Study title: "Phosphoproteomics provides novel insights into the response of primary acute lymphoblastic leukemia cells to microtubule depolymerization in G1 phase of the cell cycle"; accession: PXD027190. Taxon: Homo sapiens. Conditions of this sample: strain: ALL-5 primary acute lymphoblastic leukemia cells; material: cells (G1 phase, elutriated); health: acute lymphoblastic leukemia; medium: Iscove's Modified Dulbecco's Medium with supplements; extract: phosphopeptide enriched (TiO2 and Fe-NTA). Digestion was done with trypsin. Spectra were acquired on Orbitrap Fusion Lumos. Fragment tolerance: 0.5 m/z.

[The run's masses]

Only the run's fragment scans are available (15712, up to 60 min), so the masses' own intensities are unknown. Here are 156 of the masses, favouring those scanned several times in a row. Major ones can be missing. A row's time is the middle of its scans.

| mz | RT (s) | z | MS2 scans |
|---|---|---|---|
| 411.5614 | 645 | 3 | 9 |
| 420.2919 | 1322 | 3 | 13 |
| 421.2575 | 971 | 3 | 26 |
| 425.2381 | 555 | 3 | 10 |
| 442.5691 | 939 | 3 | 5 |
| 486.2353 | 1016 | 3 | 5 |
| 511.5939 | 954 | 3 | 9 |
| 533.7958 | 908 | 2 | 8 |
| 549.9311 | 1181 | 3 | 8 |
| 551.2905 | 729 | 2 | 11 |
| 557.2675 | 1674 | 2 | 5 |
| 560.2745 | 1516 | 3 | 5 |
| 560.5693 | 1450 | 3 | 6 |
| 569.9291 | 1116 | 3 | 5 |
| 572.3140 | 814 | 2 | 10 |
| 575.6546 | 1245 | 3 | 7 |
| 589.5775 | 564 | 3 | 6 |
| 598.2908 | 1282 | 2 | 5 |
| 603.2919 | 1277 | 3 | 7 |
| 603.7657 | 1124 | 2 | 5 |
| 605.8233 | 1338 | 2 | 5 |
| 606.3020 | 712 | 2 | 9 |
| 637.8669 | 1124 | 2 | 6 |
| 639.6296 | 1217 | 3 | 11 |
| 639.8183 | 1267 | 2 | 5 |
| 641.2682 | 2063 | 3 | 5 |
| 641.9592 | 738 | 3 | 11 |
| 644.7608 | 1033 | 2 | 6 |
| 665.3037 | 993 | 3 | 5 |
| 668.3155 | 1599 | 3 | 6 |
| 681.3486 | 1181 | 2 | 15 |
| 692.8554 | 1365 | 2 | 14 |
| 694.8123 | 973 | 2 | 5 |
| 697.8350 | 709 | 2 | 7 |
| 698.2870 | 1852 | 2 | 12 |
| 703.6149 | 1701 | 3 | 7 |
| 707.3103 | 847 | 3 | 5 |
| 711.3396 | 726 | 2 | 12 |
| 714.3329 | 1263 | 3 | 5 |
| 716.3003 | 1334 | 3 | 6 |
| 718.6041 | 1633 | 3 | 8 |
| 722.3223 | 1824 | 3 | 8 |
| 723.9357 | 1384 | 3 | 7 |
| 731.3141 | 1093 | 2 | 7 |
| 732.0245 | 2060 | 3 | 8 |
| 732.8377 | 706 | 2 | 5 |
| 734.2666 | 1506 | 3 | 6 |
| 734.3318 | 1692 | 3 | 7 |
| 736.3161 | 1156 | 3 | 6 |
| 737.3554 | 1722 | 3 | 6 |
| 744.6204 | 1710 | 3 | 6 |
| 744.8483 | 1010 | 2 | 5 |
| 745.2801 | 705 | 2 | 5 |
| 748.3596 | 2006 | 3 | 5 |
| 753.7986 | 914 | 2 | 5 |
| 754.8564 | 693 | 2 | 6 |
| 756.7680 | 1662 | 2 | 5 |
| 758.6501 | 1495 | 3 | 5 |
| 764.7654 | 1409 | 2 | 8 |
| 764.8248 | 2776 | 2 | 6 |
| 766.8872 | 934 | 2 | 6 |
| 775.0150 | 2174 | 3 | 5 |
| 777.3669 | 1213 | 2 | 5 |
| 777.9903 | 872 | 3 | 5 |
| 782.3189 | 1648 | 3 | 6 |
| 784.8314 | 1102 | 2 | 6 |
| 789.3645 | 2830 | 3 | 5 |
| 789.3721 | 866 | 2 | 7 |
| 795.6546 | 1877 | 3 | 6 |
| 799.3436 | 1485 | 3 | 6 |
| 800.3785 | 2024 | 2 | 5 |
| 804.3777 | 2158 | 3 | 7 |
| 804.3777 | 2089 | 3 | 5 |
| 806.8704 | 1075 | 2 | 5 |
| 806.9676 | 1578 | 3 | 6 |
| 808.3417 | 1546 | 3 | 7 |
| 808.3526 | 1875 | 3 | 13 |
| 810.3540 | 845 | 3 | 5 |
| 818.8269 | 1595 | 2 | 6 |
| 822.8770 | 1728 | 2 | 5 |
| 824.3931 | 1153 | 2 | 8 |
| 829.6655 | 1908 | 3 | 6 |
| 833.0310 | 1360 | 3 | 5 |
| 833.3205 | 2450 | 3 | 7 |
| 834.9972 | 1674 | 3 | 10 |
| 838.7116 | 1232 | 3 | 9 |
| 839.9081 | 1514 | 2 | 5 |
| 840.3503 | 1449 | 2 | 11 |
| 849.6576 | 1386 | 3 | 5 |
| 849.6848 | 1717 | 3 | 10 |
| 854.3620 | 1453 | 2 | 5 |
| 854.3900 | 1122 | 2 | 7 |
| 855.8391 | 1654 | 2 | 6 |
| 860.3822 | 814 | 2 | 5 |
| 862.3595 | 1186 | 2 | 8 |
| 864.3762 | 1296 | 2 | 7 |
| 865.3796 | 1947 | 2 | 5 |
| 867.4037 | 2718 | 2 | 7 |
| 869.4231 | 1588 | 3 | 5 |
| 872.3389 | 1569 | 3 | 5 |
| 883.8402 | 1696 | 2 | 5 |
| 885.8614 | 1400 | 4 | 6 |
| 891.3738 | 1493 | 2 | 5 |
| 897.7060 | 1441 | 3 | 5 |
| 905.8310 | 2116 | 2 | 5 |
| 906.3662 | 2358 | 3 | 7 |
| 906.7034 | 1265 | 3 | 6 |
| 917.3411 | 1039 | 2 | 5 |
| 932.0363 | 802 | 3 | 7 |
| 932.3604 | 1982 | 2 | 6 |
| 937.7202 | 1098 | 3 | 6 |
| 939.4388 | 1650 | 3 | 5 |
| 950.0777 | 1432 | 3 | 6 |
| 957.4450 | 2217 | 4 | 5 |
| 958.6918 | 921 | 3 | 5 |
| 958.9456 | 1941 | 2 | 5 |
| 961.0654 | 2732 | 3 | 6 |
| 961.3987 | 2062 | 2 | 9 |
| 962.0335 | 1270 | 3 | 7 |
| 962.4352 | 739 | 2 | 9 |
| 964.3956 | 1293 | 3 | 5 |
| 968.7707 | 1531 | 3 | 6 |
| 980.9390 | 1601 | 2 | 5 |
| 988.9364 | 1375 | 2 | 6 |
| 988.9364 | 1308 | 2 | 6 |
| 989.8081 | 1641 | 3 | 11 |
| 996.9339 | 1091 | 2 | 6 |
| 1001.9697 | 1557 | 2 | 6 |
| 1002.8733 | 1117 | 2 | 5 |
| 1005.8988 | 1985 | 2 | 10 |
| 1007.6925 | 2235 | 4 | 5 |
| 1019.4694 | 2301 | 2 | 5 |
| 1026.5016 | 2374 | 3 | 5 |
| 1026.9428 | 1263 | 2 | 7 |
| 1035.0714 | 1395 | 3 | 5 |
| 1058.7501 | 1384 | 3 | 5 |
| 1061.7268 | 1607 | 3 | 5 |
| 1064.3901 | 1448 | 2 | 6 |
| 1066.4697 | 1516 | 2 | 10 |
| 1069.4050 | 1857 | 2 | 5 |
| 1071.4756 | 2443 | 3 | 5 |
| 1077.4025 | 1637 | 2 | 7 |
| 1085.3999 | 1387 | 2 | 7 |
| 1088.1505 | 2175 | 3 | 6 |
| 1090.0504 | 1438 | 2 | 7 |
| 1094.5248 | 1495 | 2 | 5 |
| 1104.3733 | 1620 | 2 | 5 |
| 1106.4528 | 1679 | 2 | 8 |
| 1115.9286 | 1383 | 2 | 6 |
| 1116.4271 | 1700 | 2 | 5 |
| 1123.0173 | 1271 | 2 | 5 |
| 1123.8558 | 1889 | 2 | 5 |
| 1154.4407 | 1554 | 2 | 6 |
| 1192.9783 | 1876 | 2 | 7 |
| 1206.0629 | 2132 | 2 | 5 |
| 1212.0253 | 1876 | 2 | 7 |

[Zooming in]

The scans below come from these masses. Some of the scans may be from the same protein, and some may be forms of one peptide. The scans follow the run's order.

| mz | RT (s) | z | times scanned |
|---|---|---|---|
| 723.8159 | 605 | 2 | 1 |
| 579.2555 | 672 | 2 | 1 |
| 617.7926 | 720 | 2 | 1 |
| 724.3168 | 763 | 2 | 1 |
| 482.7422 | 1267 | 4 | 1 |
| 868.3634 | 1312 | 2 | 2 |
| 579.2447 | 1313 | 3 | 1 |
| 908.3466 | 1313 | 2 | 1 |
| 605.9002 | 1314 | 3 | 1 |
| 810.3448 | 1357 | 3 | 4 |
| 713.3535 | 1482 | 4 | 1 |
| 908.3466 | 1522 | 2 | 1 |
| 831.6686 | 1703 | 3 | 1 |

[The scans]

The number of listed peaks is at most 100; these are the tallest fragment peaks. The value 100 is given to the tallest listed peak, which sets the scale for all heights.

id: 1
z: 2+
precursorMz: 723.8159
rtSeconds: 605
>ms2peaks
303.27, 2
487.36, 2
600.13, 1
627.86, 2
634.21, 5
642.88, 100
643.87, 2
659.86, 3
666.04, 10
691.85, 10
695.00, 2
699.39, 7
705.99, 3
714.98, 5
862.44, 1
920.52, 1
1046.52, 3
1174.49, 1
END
Top candidate: (+229.16)-QEM(+15.99)QSAGS(+79.97)QR, 0.75; else (+229.16)-QEM(+15.99)QS(+79.97)AGSQR, 0.15
Positional isomers that this scan does not fully resolve.
Source protein: Heterogeneous nuclear ribonucleoprotein A3 (HNRNPA3, P51991)
Ions assigned for the leading candidate:
* 303.27 = y2
* 487.36 = b2
* 634.21 = b3
* 920.52 = b6
* 862.44 = y8-H3PO4
* 1046.52 = b8-H3PO4
* 1174.49 = b9-H3PO4
* 714.98 = precursor-H2O++

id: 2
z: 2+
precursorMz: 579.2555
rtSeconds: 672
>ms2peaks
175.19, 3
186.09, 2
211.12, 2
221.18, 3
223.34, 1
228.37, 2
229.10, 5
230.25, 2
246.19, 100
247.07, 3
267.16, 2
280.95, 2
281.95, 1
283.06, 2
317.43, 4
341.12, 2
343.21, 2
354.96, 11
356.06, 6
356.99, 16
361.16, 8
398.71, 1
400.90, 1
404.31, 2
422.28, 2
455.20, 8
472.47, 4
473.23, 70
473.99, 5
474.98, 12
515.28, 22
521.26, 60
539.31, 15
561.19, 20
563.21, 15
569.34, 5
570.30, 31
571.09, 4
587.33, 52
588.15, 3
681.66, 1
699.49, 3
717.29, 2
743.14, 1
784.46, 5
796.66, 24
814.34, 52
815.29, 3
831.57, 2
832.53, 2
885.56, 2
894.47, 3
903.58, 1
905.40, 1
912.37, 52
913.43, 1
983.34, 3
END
Top candidate: (+229.16)-SSS(+79.97)PEDAR, 0.98
Source protein: Cysteine protease ATG4D (ATG4D, Q86TL0)
Ions assigned:
* 175.19 = y1
* 246.19 = y2
* 361.16 = y3
* 587.33 = y5
* 912.37 = b6
* 983.34 = b7
* 229.10 = y2-NH3
* 569.34 = y5-H2O
* 473.23 = b3-H3PO4
* 699.49 = b5-H3PO4
* 814.34 = b6-H3PO4
* 894.47 = b6-H2O
* 588.15 = y5 isotope
* 815.29 = b6-H3PO4 isotope
* 913.43 = b6 isotope

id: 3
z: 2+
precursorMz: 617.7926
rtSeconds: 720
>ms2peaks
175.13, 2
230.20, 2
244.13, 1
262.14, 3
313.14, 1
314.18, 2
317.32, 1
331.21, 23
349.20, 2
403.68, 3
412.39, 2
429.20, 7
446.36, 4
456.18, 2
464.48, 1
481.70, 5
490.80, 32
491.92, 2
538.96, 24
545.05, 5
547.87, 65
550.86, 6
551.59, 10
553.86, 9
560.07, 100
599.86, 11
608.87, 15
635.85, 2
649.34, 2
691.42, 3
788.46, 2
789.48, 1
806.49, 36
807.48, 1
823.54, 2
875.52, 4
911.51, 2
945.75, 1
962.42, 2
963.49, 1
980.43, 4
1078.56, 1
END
Top candidate: (+229.16)-SFARDSS(+79.97)R, 0.55; else (+229.16)-SFARDS(+79.97)SR, 0.40
Positional isomers that this scan does not fully resolve.
Source protein: GRB2-associated-binding protein 1 (GAB1, Q13480)
Ions assigned for the leading candidate:
* 175.13 = y1
* 429.20 = y3
* 691.42 = b4
* 806.49 = b5
* 403.68 = b5++
* 244.13 = y2-H3PO4
* 331.21 = y3-H3PO4
* 788.46 = b5-H2O
* 875.52 = b6-H2O
* 962.42 = b7-H3PO4
* 481.70 = b7-H3PO4++
* 608.87 = precursor-H2O++
* 807.48 = b5 isotope
* 963.49 = b7-H3PO4 isotope

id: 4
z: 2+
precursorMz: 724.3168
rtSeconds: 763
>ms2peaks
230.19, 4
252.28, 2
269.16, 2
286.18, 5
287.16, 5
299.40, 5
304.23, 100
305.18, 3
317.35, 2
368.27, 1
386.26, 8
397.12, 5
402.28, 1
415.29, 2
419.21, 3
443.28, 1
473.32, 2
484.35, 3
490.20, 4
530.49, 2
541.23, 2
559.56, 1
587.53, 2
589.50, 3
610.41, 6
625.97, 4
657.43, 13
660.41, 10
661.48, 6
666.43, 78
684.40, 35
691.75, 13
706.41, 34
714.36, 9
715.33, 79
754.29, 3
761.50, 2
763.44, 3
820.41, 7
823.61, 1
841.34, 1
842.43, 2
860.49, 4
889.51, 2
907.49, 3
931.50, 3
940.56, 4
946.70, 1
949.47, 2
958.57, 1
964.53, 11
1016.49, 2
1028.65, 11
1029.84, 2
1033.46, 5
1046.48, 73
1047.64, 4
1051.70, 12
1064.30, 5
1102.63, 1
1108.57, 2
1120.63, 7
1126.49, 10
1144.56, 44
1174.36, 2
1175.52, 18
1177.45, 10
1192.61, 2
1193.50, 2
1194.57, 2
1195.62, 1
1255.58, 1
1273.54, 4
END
Top candidate: (+229.16)-S(+79.97)SGSGSSVADER, 0.75; else (+229.16)-SS(+79.97)GSGSSVADER, 0.20
Positional isomers that this scan does not fully resolve.
Source protein: GRB2-associated-binding protein 1 (GAB1, Q13480)
Ions assigned for the leading candidate:
* 304.23 = y2
* 419.21 = y3
* 490.20 = y4
* 589.50 = y5
* 763.44 = y7
* 820.41 = y8
* 907.49 = y9
* 964.53 = y10
* 1051.70 = y11
* 397.12 = b1
* 484.35 = b2
* 541.23 = b3
* 1144.56 = b10
* 1273.54 = b11
* 286.18 = y2-H2O
* 1033.46 = y11-H2O
* 386.26 = b2-H3PO4
* 443.28 = b3-H3PO4
* 530.49 = b4-H3PO4
* 610.41 = b4-H2O
* 754.29 = b6-H2O
* 761.50 = b7-H3PO4
* 860.49 = b8-H3PO4
* 940.56 = b8-H2O
* 931.50 = b9-H3PO4
* 1046.48 = b10-H3PO4
* 1126.49 = b10-H2O
* 1175.52 = b11-H3PO4
* 1255.58 = b11-H2O
* 657.43 = a5
* 715.33 = precursor-H2O++
* 1047.64 = b10-H3PO4 isotope

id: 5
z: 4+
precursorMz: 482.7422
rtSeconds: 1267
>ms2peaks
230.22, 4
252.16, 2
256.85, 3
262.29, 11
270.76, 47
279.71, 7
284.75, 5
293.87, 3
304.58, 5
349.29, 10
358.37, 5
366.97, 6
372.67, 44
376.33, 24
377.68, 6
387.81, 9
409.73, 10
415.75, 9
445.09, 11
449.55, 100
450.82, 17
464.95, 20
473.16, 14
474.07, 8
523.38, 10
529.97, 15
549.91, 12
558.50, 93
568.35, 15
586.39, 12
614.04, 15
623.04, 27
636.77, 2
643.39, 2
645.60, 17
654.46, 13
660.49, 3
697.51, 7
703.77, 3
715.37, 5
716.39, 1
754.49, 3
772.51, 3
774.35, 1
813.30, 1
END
Top candidate: (+229.16)-SS(+79.97)SLEGFHNHFK(+229.16), 0.35; else (+229.16)-S(+79.97)SSLEGFHNHFK(+229.16), 0.35; else (+229.16)-SSS(+79.97)LEGFHNHFK(+229.16), 0.30
Positional isomers that this scan does not fully resolve.
Source protein: GRB2-associated-binding protein 1 (GAB1, Q13480)
Ions assigned for the leading candidate:
* 376.33 = y1
* 523.38 = y2
* 262.29 = y2++
* 660.49 = y3
* 774.35 = y4
* 387.81 = y4++
* 529.97 = y6++
* 558.50 = y7++
* 372.67 = y7+++
* 623.04 = y8++
* 415.75 = y8+++
* 813.30 = b5
* 643.39 = y3-NH3
* 614.04 = y8-H2O++
* 473.16 = b3-H3PO4
* 715.37 = b5-H3PO4
* 772.51 = b6-H3PO4
* 654.46 = b10-H3PO4++
* 716.39 = b5-H3PO4 isotope

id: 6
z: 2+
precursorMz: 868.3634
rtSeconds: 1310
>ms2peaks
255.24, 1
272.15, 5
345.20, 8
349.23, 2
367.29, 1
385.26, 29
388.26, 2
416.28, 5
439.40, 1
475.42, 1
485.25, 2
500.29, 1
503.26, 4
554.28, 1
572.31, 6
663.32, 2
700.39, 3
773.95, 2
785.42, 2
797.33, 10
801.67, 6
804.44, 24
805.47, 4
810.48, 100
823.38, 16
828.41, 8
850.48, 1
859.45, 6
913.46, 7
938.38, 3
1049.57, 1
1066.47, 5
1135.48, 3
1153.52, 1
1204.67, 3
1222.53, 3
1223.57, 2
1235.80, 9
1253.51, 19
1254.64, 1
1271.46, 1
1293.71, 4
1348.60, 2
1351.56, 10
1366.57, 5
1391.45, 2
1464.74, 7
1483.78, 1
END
Top candidate: (+229.16)-DASS(+79.97)QDC(+57.02)YDIPR, 0.65; else (+229.16)-DAS(+79.97)SQDC(+57.02)YDIPR, 0.30
Positional isomers that this scan does not fully resolve.
Source protein: GRB2-associated-binding protein 1 (GAB1, Q13480)
Ions assigned for the leading candidate:
* 272.15 = y2
* 385.26 = y3
* 500.29 = y4
* 663.32 = y5
* 823.38 = y6
* 938.38 = y7
* 1066.47 = y8
* 345.20 = b1
* 416.28 = b2
* 503.26 = b3
* 913.46 = b6
* 1351.56 = b9
* 1464.74 = b10
* 367.29 = y3-H2O
* 1135.48 = y9-H3PO4
* 1222.53 = y10-H3PO4
* 1293.71 = y11-H3PO4
* 485.25 = b3-H2O
* 572.31 = b4-H3PO4
* 700.39 = b5-H3PO4
* 1253.51 = b9-H3PO4
* 1366.57 = b10-H3PO4
* 388.26 = a2
* 859.45 = precursor-H2O++
* 1223.57 = y10-H3PO4 isotope
* 1254.64 = b9-H3PO4 isotope

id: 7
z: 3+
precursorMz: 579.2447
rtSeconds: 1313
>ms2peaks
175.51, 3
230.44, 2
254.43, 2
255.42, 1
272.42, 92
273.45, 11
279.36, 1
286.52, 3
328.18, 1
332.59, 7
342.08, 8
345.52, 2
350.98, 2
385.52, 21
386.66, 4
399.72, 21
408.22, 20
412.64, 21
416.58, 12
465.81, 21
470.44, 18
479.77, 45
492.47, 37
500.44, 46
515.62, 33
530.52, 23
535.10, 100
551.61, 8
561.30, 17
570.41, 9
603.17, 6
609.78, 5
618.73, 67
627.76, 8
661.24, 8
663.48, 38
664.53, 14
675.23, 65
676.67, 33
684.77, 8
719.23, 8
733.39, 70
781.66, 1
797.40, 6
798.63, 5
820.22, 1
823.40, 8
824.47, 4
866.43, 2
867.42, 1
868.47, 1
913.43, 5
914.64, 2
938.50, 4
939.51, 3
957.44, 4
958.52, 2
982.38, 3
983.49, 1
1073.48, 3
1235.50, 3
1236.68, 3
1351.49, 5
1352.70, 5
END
Top candidate: (+229.16)-DAS(+79.97)SQDC(+57.02)YDIPR, 0.55; else (+229.16)-DASS(+79.97)QDC(+57.02)YDIPR, 0.40
Positional isomers that this scan does not fully resolve.
Source protein: GRB2-associated-binding protein 1 (GAB1, Q13480)
Ions assigned for the leading candidate:
* 175.51 = y1
* 272.42 = y2
* 385.52 = y3
* 500.44 = y4
* 663.48 = y5
* 332.59 = y5++
* 823.40 = y6
* 412.64 = y6++
* 938.50 = y7
* 661.24 = y10++
* 416.58 = b2
* 913.43 = b6
* 1073.48 = b7
* 1236.68 = b8
* 618.73 = b8++
* 1351.49 = b9
* 676.67 = b9++
* 408.22 = b6-H3PO4++
* 386.66 = y3 isotope
* 664.53 = y5 isotope
* 824.47 = y6 isotope
* 939.51 = y7 isotope

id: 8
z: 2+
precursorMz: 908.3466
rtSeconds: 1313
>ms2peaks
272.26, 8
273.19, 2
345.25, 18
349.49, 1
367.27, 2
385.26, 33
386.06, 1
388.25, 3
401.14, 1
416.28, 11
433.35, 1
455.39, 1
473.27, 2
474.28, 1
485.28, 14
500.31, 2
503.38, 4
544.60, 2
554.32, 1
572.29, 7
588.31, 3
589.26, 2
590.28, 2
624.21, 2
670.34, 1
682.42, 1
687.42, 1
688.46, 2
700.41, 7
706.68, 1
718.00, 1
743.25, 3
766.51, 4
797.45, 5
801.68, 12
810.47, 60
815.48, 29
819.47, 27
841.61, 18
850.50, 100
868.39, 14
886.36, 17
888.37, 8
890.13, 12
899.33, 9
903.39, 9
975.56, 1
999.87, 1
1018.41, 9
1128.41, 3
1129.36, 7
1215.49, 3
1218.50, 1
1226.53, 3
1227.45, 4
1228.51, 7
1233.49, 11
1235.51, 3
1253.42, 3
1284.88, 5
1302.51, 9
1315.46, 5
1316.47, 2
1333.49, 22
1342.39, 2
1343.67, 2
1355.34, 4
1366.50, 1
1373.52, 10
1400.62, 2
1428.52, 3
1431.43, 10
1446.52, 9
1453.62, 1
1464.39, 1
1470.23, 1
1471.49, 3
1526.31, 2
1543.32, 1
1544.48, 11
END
Top candidate: (+229.16)-DAS(+79.97)SQDC(+57.02)Y(+79.97)DIPR, 0.55; else (+229.16)-DASS(+79.97)QDC(+57.02)Y(+79.97)DIPR, 0.40
Positional isomers that this scan does not fully resolve.
Source protein: GRB2-associated-binding protein 1 (GAB1, Q13480)
Ions assigned for the leading candidate:
* 272.26 = y2
* 385.26 = y3
* 500.31 = y4
* 743.25 = y5
* 903.39 = y6
* 1018.41 = y7
* 1233.49 = y9
* 1400.62 = y10
* 1471.49 = y11
* 345.25 = b1
* 416.28 = b2
* 670.34 = b4
* 1316.47 = b8
* 1431.43 = b9
* 1544.48 = b10
* 367.27 = y3-H2O
* 886.36 = y6-NH3
* 1128.41 = y8-H2O
* 1129.36 = y8-NH3
* 1215.49 = y9-H2O
* 1302.51 = y10-H3PO4
* 1373.52 = y11-H3PO4
* 485.28 = b3-H3PO4
* 572.29 = b4-H3PO4
* 700.41 = b5-H3PO4
* 815.48 = b6-H3PO4
* 1218.50 = b8-H3PO4
* 1333.49 = b9-H3PO4
* 1446.52 = b10-H3PO4
* 388.25 = a2
* 899.33 = precursor-H2O++

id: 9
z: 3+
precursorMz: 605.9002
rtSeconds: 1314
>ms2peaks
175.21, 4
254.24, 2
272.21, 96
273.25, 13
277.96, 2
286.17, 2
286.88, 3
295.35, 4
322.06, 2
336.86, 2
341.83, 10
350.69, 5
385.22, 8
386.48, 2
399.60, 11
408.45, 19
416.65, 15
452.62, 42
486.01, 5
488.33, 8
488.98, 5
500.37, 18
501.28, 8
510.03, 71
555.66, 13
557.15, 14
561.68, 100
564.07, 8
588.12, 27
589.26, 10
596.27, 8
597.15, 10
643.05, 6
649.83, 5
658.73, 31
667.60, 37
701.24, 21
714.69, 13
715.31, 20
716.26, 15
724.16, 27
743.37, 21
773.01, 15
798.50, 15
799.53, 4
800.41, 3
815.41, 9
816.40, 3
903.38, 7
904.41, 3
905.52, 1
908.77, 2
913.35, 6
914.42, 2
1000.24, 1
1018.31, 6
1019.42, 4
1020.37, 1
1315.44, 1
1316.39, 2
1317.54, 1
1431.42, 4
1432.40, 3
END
Top candidate: (+229.16)-DAS(+79.97)SQDC(+57.02)Y(+79.97)DIPR, 0.65; else (+229.16)-DASS(+79.97)QDC(+57.02)Y(+79.97)DIPR, 0.35
Positional isomers that this scan does not fully resolve.
Source protein: GRB2-associated-binding protein 1 (GAB1, Q13480)
Ions assigned for the leading candidate:
* 175.21 = y1
* 272.21 = y2
* 385.22 = y3
* 500.37 = y4
* 743.37 = y5
* 903.38 = y6
* 452.62 = y6++
* 1018.31 = y7
* 510.03 = y7++
* 798.50 = b5
* 913.35 = b6
* 1316.39 = b8
* 658.73 = b8++
* 1431.42 = b9
* 773.01 = b10++
* 254.24 = y2-H2O
* 815.41 = b6-H3PO4
* 408.45 = b6-H3PO4++
* 488.33 = b7-H3PO4++
* 649.83 = b8-H2O++
* 667.60 = b9-H3PO4++
* 724.16 = b10-H3PO4++
* 501.28 = y4 isotope
* 799.53 = b5 isotope
* 816.40 = b6-H3PO4 isotope
* 904.41 = y6 isotope
* 914.42 = b6 isotope
* 1019.42 = y7 isotope
* 1317.54 = b8 isotope
* 1432.40 = b9 isotope

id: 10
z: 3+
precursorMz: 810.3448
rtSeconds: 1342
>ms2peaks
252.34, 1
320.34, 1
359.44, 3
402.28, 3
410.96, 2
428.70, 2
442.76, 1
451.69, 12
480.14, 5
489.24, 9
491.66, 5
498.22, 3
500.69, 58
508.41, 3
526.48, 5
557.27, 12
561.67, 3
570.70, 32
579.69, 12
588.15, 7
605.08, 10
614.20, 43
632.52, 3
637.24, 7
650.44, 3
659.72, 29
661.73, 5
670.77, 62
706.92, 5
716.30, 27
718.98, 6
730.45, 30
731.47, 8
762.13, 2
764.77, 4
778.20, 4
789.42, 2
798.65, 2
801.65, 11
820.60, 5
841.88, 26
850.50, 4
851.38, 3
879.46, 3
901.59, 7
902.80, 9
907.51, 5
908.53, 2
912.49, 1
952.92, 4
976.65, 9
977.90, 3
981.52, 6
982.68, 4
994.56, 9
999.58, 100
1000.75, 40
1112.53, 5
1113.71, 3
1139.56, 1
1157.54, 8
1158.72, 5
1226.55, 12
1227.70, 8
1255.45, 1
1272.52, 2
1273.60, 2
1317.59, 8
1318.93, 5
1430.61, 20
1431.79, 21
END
Top candidate: (+229.16)-TASDTDSSYC(+57.02)IPTAGM(+15.99)S(+79.97)PSR, 0.85; else (+229.16)-TASDTDSSYC(+57.02)IPTAGM(+15.99)SPS(+79.97)R, 0.10
Positional isomers that this scan does not fully resolve.
Source protein: GRB2-associated-binding protein 1 (GAB1, Q13480)
Ions assigned for the leading candidate:
* 359.44 = y3
* 526.48 = y4
* 730.45 = y6
* 801.65 = y7
* 999.58 = y9
* 500.69 = y9++
* 1112.53 = y10
* 1272.52 = y11
* 762.13 = y13++
* 402.28 = b2
* 489.24 = b3
* 820.60 = b6
* 907.51 = b7
* 994.56 = b8
* 1157.54 = b9
* 579.69 = b9++
* 1317.59 = b10
* 659.72 = b10++
* 1430.61 = b11
* 716.30 = b11++
* 850.50 = b14++
* 632.52 = y6-H3PO4
* 901.59 = y9-H3PO4
* 981.52 = y9-H2O
* 588.15 = y11-H3PO4++
* 976.65 = b8-H2O
* 650.44 = b10-H2O++
* 706.92 = b11-H2O++
* 451.69 = y9-H3PO4++ or y8++
* 731.47 = y6 isotope
* 908.53 = b7 isotope
* 982.68 = y9-H2O isotope
* 1000.75 = y9 isotope
* 1113.71 = y10 isotope
* 1158.72 = b9 isotope
* 1273.60 = y11 isotope
* 1431.79 = b11 isotope

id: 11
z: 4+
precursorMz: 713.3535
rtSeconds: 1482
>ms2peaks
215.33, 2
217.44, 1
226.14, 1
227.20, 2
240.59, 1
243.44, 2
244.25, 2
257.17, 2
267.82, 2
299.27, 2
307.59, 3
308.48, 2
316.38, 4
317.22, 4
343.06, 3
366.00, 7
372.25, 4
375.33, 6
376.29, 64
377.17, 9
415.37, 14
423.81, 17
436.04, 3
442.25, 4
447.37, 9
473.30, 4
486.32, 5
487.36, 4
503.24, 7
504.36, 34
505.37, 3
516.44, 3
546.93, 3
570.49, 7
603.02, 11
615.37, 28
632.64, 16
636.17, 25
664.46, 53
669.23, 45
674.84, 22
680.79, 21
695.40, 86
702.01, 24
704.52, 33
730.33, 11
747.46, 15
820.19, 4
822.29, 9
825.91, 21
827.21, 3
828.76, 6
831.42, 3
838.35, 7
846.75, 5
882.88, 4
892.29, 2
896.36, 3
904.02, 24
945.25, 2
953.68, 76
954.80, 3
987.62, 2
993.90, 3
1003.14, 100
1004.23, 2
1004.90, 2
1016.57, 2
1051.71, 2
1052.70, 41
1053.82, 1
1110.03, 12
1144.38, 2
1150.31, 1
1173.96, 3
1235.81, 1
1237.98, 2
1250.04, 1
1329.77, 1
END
Top candidate: (+229.16)-SSGSGSS(+79.97)VADERVDYVVVDQQK(+229.16), 0.25; else (+229.16)-SS(+79.97)GSGSSVADERVDYVVVDQQK(+229.16), 0.25; else (+229.16)-SSGS(+79.97)GSSVADERVDYVVVDQQK(+229.16), 0.20; else (+229.16)-SSGSGS(+79.97)SVADERVDYVVVDQQK(+229.16), 0.20
Positional isomers that this scan does not fully resolve.
Source protein: GRB2-associated-binding protein 1 (GAB1, Q13480)
Ions assigned for the leading candidate:
* 376.29 = y1
* 504.36 = y2
* 632.64 = y3
* 747.46 = y4
* 423.81 = y5++
* 473.30 = y6++
* 822.29 = b14++
* 904.02 = b15++
* 953.68 = b16++
* 1003.14 = b17++
* 1052.70 = b18++
* 1110.03 = b19++
* 486.32 = y2-H2O
* 615.37 = y3-NH3
* 730.33 = y4-NH3
* 377.17 = y1 isotope
* 505.37 = y2 isotope

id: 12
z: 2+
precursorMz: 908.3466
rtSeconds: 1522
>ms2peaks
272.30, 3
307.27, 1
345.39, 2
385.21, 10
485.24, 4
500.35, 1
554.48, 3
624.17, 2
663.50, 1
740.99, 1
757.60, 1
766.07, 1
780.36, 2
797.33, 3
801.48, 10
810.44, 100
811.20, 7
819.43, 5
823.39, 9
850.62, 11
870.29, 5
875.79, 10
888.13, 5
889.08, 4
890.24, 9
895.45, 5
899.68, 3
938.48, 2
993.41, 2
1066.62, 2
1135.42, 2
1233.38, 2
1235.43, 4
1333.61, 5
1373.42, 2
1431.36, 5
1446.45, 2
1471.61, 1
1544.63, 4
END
Top candidate: (+229.16)-DAS(+79.97)S(+79.97)QDC(+57.02)YDIPR, 0.99
Source protein: GRB2-associated-binding protein 1 (GAB1, Q13480)
Ions assigned:
* 272.30 = y2
* 385.21 = y3
* 500.35 = y4
* 663.50 = y5
* 823.39 = y6
* 938.48 = y7
* 345.39 = b1
* 993.41 = b6
* 1431.36 = b9
* 1544.63 = b10
* 485.24 = b3-H3PO4
* 780.36 = b5-H3PO4
* 895.45 = b6-H3PO4
* 1333.61 = b9-H3PO4
* 1446.45 = b10-H3PO4
* 850.62 = a5
* 899.68 = precursor-H2O++

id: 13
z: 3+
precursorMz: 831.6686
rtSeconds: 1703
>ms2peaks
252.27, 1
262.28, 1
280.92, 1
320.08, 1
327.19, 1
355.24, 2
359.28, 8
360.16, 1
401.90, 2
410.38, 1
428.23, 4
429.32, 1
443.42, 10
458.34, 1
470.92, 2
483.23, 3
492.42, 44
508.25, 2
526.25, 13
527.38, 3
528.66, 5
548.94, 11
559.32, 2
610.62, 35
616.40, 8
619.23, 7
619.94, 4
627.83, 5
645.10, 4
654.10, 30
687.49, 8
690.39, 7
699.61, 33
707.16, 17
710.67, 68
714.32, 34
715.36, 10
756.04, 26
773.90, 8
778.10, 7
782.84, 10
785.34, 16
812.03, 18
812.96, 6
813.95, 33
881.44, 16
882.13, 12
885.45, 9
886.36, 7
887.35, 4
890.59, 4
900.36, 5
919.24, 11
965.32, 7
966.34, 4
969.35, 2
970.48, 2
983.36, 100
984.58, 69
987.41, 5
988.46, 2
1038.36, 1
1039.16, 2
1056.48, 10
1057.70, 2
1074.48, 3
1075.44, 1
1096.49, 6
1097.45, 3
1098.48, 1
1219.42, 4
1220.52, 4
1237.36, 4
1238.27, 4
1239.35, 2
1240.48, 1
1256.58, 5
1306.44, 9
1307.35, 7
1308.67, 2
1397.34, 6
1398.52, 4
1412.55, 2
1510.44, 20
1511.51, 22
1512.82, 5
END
Top candidate: (+229.16)-TAS(+79.97)DTDSSYC(+57.02)IPTAGMS(+79.97)PSR, 0.45; else (+229.16)-T(+79.97)ASDTDSSYC(+57.02)IPTAGMS(+79.97)PSR, 0.40; else (+229.16)-TASDT(+79.97)DSSYC(+57.02)IPTAGMS(+79.97)PSR, 0.05
Positional isomers that this scan does not fully resolve.
Source protein: GRB2-associated-binding protein 1 (GAB1, Q13480)
Ions assigned for the leading candidate:
* 359.28 = y3
* 526.25 = y4
* 714.32 = y6
* 983.36 = y9
* 492.42 = y9++
* 1096.49 = y10
* 548.94 = y10++
* 1256.58 = y11
* 710.67 = y12++
* 900.36 = b6
* 987.41 = b7
* 1074.48 = b8
* 1237.36 = b9
* 699.61 = b10++
* 756.04 = b11++
* 890.59 = b14++
* 919.24 = b15++
* 428.23 = y4-H3PO4
* 508.25 = y4-H2O
* 559.32 = y5-H3PO4
* 616.40 = y6-H3PO4
* 885.45 = y9-H3PO4
* 965.32 = y9-H2O
* 443.42 = y9-H3PO4++
* 1056.48 = b8-H2O
* 1219.42 = b9-H2O
* 690.39 = b10-H2O++
* 1412.55 = b11-H3PO4
* 707.16 = b11-H3PO4++
* 881.44 = b14-H2O++
* 687.49 = y7-H3PO4 or b5-H3PO4
* 785.34 = y7 or b5
* 360.16 = y3 isotope
* 429.32 = y4-H3PO4 isotope
* 527.38 = y4 isotope
* 715.36 = y6 isotope
* 966.34 = y9-H2O isotope
* 988.46 = b7 isotope
* 1075.44 = b8 isotope
* 1097.45 = y10 isotope
* 1238.27 = b9 isotope

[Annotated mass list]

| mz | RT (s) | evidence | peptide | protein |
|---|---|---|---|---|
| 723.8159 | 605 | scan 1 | (+229.16)-QEM(+15.99)QSAGS(+79.97)QR (site uncertain) | HNRNPA3 |
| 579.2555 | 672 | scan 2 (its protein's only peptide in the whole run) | (+229.16)-SSS(+79.97)PEDAR | ATG4D (rests on one peptide) |
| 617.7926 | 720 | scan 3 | (+229.16)-SFARDSS(+79.97)R (site uncertain) | GAB1 |
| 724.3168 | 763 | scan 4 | (+229.16)-S(+79.97)SGSGSSVADER (site uncertain) | GAB1 |
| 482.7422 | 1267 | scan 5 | (+229.16)-SS(+79.97)SLEGFHNHFK(+229.16) (site uncertain) | GAB1 |
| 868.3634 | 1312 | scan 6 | (+229.16)-DASS(+79.97)QDC(+57.02)YDIPR (site uncertain) | GAB1 |
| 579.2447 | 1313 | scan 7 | (+229.16)-DAS(+79.97)SQDC(+57.02)YDIPR (site uncertain) | GAB1 |
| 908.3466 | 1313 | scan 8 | (+229.16)-DAS(+79.97)SQDC(+57.02)Y(+79.97)DIPR (site uncertain) | GAB1 |
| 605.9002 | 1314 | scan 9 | (+229.16)-DAS(+79.97)SQDC(+57.02)Y(+79.97)DIPR (site uncertain) | GAB1 |
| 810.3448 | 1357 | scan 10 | (+229.16)-TASDTDSSYC(+57.02)IPTAGM(+15.99)S(+79.97)PSR (site uncertain) | GAB1 |
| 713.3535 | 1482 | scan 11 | (+229.16)-SSGSGSS(+79.97)VADERVDYVVVDQQK(+229.16) (site uncertain) | GAB1 |
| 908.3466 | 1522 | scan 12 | (+229.16)-DAS(+79.97)S(+79.97)QDC(+57.02)YDIPR | GAB1 |
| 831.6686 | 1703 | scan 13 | (+229.16)-TAS(+79.97)DTDSSYC(+57.02)IPTAGMS(+79.97)PSR (site uncertain) | GAB1 |

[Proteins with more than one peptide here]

- Scans 3, 4, 5, 6, 7, 8, 9, 10, 11, 12 and 13: 6 peptides of GRB2-associated-binding protein 1 (GAB1, Q13480). These scans cover residues 365-384, 399-410, 417-428, 556-563 and 645-666 of its 694 residues.